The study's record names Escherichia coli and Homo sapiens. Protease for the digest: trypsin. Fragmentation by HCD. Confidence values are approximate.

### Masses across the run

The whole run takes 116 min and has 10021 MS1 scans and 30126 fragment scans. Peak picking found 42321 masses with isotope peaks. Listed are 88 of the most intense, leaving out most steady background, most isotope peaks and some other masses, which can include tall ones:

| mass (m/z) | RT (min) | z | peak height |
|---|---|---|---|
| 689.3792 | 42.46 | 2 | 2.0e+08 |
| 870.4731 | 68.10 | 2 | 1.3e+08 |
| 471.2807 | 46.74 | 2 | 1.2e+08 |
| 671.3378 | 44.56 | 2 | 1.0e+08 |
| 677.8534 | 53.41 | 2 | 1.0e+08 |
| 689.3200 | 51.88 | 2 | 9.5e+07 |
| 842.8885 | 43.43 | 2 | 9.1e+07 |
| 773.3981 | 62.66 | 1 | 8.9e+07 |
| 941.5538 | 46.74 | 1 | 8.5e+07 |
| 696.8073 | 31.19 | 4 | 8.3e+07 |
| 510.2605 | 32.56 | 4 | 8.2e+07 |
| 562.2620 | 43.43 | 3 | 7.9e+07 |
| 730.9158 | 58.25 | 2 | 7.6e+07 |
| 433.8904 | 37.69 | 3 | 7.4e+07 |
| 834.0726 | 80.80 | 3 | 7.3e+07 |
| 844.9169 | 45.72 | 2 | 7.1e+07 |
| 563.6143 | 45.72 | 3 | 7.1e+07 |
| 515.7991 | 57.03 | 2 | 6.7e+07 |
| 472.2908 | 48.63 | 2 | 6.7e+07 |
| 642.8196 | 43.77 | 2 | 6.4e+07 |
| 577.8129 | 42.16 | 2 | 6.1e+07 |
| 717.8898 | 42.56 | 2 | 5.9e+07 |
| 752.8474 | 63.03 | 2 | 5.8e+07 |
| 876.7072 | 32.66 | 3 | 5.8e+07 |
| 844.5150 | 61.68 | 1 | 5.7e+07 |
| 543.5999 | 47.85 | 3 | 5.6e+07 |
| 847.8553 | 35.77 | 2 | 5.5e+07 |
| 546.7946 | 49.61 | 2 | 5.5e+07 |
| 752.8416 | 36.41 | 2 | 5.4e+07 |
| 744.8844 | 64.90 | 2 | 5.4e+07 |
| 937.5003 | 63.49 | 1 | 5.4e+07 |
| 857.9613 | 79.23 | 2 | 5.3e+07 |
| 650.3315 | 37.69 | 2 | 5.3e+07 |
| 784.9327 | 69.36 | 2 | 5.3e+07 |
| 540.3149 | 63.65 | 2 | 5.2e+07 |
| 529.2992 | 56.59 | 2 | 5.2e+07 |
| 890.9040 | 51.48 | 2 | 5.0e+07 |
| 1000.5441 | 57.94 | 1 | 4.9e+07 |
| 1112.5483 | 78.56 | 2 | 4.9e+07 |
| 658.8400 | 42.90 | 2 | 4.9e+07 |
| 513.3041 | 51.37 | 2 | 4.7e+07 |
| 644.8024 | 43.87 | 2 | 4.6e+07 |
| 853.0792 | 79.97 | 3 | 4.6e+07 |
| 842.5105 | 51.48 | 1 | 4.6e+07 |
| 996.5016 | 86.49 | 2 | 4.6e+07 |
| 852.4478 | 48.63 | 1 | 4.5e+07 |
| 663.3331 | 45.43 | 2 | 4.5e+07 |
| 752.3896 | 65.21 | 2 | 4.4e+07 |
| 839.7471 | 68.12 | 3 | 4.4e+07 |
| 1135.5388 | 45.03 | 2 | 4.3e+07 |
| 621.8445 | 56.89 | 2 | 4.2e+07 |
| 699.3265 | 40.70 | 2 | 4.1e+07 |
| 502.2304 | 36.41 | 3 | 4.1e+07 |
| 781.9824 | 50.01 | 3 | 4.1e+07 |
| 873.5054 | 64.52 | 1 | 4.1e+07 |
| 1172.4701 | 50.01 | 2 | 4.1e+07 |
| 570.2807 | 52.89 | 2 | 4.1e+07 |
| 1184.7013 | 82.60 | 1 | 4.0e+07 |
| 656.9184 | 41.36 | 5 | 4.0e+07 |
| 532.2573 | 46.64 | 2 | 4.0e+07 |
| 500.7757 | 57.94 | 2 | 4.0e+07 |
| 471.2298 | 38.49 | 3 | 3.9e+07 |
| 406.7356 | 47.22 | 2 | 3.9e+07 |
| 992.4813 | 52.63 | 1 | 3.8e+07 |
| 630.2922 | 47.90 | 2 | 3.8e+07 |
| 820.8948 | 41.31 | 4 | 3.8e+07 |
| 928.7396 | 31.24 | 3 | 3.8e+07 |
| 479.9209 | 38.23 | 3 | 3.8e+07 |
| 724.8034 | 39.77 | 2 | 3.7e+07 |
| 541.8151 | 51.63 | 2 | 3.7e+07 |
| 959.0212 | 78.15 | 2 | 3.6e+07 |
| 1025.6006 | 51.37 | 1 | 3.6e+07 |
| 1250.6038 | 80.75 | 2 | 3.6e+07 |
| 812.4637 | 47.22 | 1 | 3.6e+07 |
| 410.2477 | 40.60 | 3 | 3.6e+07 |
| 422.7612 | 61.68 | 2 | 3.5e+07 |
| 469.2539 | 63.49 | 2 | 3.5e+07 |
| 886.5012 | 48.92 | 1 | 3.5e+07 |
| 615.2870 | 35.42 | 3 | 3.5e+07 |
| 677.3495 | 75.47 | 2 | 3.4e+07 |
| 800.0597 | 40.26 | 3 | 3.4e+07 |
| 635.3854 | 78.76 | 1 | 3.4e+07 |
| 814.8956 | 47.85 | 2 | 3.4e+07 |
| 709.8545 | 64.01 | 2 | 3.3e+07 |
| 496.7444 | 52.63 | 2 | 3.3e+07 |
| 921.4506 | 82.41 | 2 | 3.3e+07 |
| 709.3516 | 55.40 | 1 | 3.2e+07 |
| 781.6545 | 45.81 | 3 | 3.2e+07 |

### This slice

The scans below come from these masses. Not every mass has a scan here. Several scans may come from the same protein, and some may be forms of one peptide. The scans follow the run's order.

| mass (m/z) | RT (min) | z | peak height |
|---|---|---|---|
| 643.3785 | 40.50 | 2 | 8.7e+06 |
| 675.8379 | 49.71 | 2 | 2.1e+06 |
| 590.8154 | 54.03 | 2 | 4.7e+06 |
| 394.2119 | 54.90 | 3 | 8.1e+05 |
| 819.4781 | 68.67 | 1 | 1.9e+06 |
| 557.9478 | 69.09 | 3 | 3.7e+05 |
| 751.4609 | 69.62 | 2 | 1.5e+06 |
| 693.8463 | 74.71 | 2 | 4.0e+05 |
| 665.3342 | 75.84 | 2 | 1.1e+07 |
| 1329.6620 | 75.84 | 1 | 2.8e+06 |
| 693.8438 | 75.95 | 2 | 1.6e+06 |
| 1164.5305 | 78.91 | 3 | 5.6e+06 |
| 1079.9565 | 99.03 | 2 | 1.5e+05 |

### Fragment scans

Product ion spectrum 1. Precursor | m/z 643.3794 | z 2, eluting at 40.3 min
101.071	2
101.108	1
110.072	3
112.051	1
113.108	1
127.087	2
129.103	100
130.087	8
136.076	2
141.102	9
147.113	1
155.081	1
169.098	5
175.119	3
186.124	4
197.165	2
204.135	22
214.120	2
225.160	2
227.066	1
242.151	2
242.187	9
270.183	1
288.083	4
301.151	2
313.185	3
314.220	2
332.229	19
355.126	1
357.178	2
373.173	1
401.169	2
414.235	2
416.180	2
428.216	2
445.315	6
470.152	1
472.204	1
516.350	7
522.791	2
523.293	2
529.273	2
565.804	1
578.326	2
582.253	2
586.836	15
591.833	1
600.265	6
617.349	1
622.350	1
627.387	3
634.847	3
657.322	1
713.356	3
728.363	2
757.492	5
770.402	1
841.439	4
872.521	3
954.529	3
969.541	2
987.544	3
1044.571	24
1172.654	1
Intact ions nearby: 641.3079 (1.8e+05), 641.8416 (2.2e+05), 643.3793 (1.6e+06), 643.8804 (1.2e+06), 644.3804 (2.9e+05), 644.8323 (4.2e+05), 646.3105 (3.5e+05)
Annotation: imm(Q) (101.071); imm(K) (101.108); y1-H2O (129.103); y1-NH3 (130.087); y1 (147.113); b2-NH3 (225.160); b2 (242.187); internal GDD (288.083); internal KGD (301.151); internal LQA (313.185); y2-H2O (314.220); y2 (332.229); internal DLQ (357.178); internal GDDL (401.169); b4 (414.235); internal KGDD (416.180); internal DLQA (428.216); y3 (445.315); internal DDLQ (472.204); y4 (516.350); y9²⁺ (522.791); y9²⁺ M+1 (523.293); y10-NH3²⁺ (578.326); y10²⁺ (586.836); y5-NH3 (627.387); y6 (757.492); b7 (770.402); b8 (841.439); y7 (872.521); b9 (954.529); y8-H2O (969.541); y8 (987.544); y9 (1044.571); y10 (1172.654)
Proposed peptide: LKGDDLQAIK(cam)K (confidence 0.75)
Source protein: Heterogeneous nuclear ribonucleoproteins C1/C2 (HNRNPC, P07910, Homo sapiens), if the peptide is right

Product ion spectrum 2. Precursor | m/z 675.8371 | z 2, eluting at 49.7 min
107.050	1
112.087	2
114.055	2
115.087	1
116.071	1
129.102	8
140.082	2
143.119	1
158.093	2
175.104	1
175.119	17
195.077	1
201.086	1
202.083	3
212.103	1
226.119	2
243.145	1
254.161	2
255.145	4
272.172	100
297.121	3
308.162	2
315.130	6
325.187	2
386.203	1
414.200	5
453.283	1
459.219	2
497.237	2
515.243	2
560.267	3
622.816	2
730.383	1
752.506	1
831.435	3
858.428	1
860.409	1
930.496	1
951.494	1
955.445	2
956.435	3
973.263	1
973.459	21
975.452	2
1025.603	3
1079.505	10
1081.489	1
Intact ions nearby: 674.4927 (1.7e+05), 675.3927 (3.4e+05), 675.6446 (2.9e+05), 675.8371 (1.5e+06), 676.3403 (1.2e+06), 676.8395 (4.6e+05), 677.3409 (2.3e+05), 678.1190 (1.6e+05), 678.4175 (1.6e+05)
Annotation: imm(R-NH3) (112.087); y1-NH3 (158.093); y1 (175.119); internal SN (202.083); internal NK (243.145); y2-H2O (254.161); y2-NH3 (255.145); y2 (272.172); internal NKTD (459.219); y6 (730.383); y7 (831.435); y8 (930.496)
Proposed peptide: M(ox)ASNVTNKTDPR picked at isotope +1 (confidence 0.65)
Source protein: Heterogeneous nuclear ribonucleoproteins C1/C2 (HNRNPC, P07910, Homo sapiens), if the peptide is right

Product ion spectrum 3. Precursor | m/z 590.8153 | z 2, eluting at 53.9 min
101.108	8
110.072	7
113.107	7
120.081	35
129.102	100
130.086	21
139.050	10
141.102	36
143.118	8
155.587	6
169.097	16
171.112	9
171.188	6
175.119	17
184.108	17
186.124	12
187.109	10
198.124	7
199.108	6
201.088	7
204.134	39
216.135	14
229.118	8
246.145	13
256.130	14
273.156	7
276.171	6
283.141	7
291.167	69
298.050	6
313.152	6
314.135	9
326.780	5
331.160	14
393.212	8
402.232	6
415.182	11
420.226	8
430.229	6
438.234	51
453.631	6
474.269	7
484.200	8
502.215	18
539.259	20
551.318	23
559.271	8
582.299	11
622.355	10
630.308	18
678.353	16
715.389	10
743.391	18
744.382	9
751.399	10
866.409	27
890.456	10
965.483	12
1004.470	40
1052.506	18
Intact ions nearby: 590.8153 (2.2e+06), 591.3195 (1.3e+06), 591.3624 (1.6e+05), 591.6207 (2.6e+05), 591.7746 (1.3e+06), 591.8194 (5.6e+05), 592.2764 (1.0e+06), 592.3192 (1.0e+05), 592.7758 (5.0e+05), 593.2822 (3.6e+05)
Annotation: no ion series assigned
Proposed peptide: no reliable match

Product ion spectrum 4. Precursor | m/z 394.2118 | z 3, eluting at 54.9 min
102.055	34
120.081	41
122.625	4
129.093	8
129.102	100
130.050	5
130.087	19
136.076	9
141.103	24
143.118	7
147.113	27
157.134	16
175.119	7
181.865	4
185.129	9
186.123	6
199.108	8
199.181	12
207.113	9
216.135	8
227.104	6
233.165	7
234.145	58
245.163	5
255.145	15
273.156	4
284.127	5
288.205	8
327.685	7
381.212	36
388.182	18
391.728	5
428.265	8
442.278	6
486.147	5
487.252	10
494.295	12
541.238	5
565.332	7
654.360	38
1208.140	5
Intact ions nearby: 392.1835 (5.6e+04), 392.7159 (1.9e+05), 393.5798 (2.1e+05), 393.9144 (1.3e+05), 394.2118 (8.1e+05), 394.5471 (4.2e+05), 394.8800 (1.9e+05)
Annotation: imm(E) (102.055); imm(F) (120.081); y1-H2O (129.102); y1-NH3 (130.087); y1 (147.113); internal AI-CO (157.134); internal AI (185.129); b1 (186.123); y2-H2O (216.135); y2 (234.145); a2 (245.163); b2-H2O (255.145); b2 (273.156); y3 (381.212); b3 (388.182); b4 (487.252); y4 (494.295); y5 (565.332)
Proposed peptide: (cam)-KSDVEAIFSK (confidence 0.75); or K(cam)SDVEAIFSK (confidence 0.15)
Source protein: Heterogeneous nuclear ribonucleoproteins C1/C2 (HNRNPC, P07910, Homo sapiens) (or a close relative)

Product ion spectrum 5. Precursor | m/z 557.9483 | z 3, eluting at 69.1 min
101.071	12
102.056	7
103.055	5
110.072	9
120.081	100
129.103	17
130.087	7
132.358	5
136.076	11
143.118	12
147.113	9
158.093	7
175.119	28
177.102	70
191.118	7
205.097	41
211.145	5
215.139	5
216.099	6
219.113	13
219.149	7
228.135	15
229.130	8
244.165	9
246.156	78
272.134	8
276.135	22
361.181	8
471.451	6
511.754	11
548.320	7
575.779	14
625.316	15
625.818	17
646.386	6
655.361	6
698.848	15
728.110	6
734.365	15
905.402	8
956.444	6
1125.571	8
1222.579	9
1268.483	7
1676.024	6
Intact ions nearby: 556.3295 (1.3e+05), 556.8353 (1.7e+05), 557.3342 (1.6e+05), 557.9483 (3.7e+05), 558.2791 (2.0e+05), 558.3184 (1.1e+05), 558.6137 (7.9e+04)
Annotation: imm(Q) (101.071); imm(E) (102.056); imm(F) (120.081); imm(Y) (136.076); y1-NH3 (158.093); y1 (175.119); a2 (177.102); internal FA-CO (191.118); b2 (205.097); internal FA (219.113); internal VQ (228.135); y2-NH3 (229.130); y2 (246.156); internal RN(deam) (272.134); b3 (276.135); y3 (361.181); y8²⁺ (511.754); y9²⁺ (575.779); y10²⁺ (625.316); y10²⁺ M+1 (625.818); y11²⁺ (698.848); y12²⁺ (734.365)
Proposed peptide: GFAFVQYVNERN(deam)AR (confidence 0.99)
Source protein: Heterogeneous nuclear ribonucleoproteins C1/C2 (HNRNPC, P07910, Homo sapiens)

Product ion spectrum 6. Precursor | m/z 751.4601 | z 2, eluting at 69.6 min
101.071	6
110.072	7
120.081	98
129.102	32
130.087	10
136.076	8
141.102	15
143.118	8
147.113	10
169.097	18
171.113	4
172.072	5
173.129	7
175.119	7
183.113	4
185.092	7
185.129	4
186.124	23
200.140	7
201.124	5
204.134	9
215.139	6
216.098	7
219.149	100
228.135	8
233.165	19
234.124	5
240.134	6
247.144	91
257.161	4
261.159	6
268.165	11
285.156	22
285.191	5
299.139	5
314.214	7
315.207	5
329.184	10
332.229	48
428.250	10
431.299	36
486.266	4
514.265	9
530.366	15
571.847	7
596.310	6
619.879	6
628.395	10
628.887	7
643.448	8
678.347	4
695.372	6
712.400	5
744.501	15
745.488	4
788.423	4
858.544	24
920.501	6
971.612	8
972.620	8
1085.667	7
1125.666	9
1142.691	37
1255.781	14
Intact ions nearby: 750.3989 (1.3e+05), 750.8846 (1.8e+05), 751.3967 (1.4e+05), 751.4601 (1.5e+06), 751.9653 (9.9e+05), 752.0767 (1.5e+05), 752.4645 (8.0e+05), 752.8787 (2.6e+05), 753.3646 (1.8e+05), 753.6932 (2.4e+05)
Annotation: imm(F) (120.081); y1-H2O (129.102); y1-NH3 (130.087); internal IG-CO (143.118); y1 (147.113); internal IG (171.113); internal GN (172.072); internal NL-CO (200.140); internal TL (215.139); internal NT (216.098); a2 (219.149); internal NL (228.135); internal FI-CO (233.165); b2 (247.144); internal FI (261.159); internal IGN (285.156); internal VK(cam) (285.191); y2-NH3 (315.207); internal LNT (329.184); y2 (332.229); internal NTLV (428.250); y3 (431.299); b5-NH3 (514.265); y4 (530.366); y10²⁺ (571.847); y11-NH3²⁺ (619.879); y11²⁺ (628.395); y5 (643.448); y6 (744.501); y7 (858.544); y8 (971.612); y8 M+1 (972.620); y9 (1085.667); y10-NH3 (1125.666); y10 (1142.691); y11 (1255.781)
Proposed peptide: VFIGNLNTLVVK(cam)K (confidence 0.75)
Source protein: Heterogeneous nuclear ribonucleoproteins C1/C2 (HNRNPC, P07910, Homo sapiens) (or a close relative), if the peptide is right

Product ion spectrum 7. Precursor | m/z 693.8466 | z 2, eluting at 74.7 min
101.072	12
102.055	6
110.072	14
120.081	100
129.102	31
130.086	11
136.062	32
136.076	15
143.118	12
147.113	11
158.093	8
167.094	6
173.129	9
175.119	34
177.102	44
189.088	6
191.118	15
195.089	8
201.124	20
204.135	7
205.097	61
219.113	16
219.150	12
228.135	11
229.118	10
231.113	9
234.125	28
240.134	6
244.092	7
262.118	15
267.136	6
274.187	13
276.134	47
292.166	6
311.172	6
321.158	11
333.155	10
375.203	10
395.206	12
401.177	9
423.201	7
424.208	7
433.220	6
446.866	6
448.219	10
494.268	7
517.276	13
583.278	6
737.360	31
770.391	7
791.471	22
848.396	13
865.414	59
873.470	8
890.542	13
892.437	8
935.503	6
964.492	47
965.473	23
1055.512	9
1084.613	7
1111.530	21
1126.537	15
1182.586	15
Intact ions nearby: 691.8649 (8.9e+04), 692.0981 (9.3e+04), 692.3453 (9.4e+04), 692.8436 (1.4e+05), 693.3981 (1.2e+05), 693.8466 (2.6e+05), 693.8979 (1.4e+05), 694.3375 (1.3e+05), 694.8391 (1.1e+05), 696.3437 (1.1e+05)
Annotation: no ion series assigned
Proposed peptide: no confident match

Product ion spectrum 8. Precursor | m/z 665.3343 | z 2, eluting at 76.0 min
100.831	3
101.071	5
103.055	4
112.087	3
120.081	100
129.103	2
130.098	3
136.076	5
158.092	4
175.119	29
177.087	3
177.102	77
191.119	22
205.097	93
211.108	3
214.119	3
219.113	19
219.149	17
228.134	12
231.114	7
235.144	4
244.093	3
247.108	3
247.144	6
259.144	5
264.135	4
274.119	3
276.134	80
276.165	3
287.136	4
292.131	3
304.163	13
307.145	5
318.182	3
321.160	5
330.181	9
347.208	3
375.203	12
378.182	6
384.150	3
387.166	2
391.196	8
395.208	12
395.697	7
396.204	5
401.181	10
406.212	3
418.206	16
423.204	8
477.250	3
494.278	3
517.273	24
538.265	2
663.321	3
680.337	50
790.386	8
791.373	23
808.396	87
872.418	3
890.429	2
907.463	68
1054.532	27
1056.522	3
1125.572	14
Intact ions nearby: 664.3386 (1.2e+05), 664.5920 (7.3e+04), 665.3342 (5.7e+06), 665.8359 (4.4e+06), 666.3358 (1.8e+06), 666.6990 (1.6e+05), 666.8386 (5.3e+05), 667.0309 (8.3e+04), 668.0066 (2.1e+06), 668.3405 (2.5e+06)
Compared with scan 5, the neutral mass is about 342.17 Da lighter. The peaks in common include that scan's b2, b3 and y1.
Annotation: imm(Q) (101.071); imm(R-NH3) (112.087); imm(F) (120.081); imm(Y) (136.076); y1-NH3 (158.092); y1 (175.119); a2 (177.102); internal FA-CO (191.119); b2 (205.097); internal VN (214.119); internal FA (219.113); internal FV-CO (219.149); internal VQ (228.134); internal NE (244.093); internal FV (247.144); internal QY-CO (264.135); b3 (276.134); y2-NH3 (287.136); internal QY (292.131); y2 (304.163); internal AFV (318.182); internal FVQ (375.203); internal VQY (391.196); a4 (395.208); y6-H2O²⁺ (395.697); y3-NH3 (401.181); y3 (418.206); b4 (423.204); y4 (517.273); internal FVQY (538.265); y5 (680.337); y6-H2O (790.386); y6-NH3 (791.373); y6 (808.396); y7 (907.463); y8 (1054.532); y9 (1125.572)
Proposed peptide: GFAFVQYVNER (confidence 0.99)
Source protein: Heterogeneous nuclear ribonucleoproteins C1/C2 (HNRNPC, P07910, Homo sapiens)

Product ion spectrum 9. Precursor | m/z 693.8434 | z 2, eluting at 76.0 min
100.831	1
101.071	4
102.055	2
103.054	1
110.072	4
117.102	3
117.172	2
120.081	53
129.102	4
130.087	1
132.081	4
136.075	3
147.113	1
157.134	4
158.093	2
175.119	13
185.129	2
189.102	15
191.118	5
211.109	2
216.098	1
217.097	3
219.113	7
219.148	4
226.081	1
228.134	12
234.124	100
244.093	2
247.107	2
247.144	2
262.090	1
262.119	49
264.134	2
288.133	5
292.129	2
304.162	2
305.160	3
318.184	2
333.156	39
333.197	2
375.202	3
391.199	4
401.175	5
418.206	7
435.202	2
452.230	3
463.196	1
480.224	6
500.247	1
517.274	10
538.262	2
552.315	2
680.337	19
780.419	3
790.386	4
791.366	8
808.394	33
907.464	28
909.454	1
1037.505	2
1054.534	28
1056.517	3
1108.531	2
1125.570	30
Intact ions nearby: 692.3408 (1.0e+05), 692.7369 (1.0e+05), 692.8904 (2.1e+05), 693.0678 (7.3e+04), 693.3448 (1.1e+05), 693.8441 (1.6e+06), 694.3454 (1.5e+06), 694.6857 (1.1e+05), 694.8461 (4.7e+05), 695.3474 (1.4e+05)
Compared with scan 8, this peptide measures about 57.02 Da heavier. Recurring here: that scan's y2, y3, y4, y5, y6, y7, y8 and y9. Moved by the same mass: that scan's b2 to 262.119, b3 to 333.156, b4 to 480.224.
Annotation: imm(Q) (101.071); imm(E) (102.055); imm(F) (120.081); imm(Y) (136.075); y1-NH3 (158.093); y1 (175.119); internal FA-CO (191.118); internal NE-CO (216.098); internal FA (219.113); internal FV-CO (219.148); internal NE-H2O (226.081); internal VQ (228.134); a2 (234.124); internal NE (244.093); internal FV (247.144); b2 (262.119); internal QY-CO (264.134); internal QY (292.129); y2 (304.162); a3 (305.160); internal AFV (318.184); b3 (333.156); internal FVQ (375.202); internal VQY (391.199); y3-NH3 (401.175); y3 (418.206); a4 (452.230); b4 (480.224); y4-NH3 (500.247); y4 (517.274); internal FVQY (538.262); y5 (680.337); y6-H2O (790.386); y6-NH3 (791.366); y6 (808.394); y7 (907.464); y8-NH3 (1037.505); y8 (1054.534); y9 (1125.570)
Proposed peptide: (cam)-GFAFVQYVNER (confidence 0.70)
Source protein: Heterogeneous nuclear ribonucleoproteins C1/C2 (HNRNPC, P07910, Homo sapiens), if the peptide is right

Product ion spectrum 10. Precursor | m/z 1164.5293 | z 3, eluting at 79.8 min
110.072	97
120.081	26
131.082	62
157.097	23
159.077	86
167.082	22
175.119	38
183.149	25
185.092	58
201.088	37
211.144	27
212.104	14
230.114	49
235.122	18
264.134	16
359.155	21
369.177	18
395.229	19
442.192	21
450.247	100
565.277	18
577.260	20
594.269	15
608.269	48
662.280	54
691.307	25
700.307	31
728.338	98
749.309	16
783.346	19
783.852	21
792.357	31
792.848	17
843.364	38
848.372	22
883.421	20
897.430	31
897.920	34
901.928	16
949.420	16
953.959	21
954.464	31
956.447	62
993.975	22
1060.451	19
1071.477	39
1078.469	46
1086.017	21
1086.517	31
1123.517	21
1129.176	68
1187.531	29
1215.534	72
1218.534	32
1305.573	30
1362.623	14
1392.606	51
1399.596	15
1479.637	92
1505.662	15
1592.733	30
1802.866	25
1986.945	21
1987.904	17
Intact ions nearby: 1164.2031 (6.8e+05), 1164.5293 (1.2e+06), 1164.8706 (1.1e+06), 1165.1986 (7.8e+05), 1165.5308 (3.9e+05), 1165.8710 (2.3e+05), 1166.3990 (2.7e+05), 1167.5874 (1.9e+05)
Annotation: no ion series assigned
Proposed peptide: unidentified

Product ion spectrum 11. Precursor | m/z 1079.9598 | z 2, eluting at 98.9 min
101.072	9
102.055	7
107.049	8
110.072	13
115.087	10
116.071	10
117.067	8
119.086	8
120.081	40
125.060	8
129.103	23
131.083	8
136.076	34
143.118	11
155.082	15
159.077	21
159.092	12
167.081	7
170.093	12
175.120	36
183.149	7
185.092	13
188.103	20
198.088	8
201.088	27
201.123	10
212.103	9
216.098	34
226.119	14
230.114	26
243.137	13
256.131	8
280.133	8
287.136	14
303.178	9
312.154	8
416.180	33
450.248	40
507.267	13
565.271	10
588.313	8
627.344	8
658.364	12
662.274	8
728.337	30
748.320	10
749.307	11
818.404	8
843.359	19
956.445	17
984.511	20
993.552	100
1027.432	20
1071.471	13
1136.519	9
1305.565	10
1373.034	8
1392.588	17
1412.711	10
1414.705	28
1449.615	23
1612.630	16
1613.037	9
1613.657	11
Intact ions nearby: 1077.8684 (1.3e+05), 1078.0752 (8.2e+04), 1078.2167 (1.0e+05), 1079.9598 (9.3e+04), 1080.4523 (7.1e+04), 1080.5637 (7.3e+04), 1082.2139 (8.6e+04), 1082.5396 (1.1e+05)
Annotation: imm(Q) (101.072); imm(E) (102.055); a1 (117.067); imm(F) (120.081); imm(Y) (136.076); y1 (175.120); a2 (188.103); b2-H2O (198.088); internal AE (201.088); b2 (216.098); b3 (287.136); y2 (303.178); b4 (416.180); y3 (450.248); y4 (565.271); y5 (728.337); b7-H2O (749.307); y6 (843.359); y7 (956.445); y8 (1071.471); y10 (1305.565); y11 (1392.588); y12 (1449.615)
Proposed peptide: (cam)-SAAEMYGSSFDLDYDFQR (confidence 0.65); or SAAE(cam)MYGSSFDLDYDFQR (confidence 0.05)
Source protein: a variant or close relative of Heterogeneous nuclear ribonucleoproteins C1/C2 (HNRNPC, P07910, Homo sapiens), if the peptide is right

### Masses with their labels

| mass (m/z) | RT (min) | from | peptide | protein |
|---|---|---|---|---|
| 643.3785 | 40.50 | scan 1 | LKGDDLQAIK(cam)K (uncertain) | HNRNPC, if the peptide is right |
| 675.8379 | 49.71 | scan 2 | M(ox)ASNVTNKTDPR picked at isotope +1 (uncertain) | HNRNPC, if the peptide is right |
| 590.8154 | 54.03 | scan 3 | unknown | - |
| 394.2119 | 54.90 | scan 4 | (cam)-KSDVEAIFSK (site uncertain) | HNRNPC (or a close relative) |
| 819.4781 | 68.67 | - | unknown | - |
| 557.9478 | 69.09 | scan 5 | GFAFVQYVNERN(deam)AR | HNRNPC |
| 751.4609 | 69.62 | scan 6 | VFIGNLNTLVVK(cam)K (uncertain) | HNRNPC (or a close relative), if the peptide is right |
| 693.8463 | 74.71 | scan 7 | unknown | - |
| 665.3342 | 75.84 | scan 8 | GFAFVQYVNER | HNRNPC |
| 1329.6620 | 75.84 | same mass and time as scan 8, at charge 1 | GFAFVQYVNER | HNRNPC |
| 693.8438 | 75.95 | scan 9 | (cam)-GFAFVQYVNER (uncertain) | HNRNPC, if the peptide is right |
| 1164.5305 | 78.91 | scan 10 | unknown | - |
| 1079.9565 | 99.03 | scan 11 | (cam)-SAAEMYGSSFDLDYDFQR (uncertain) | a variant or close relative of HNRNPC, if the peptide is right |

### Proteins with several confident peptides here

- Scans 4, 5 and 8: 3 peptides of Heterogeneous nuclear ribonucleoproteins C1/C2 (HNRNPC, P07910, Homo sapiens). These scans cover residues 30-39 and 51-64 of its 306 residues. 1 of the peptides could also come from a close relative. Scans 1, 2, 6, 9 and 11 may belong here too.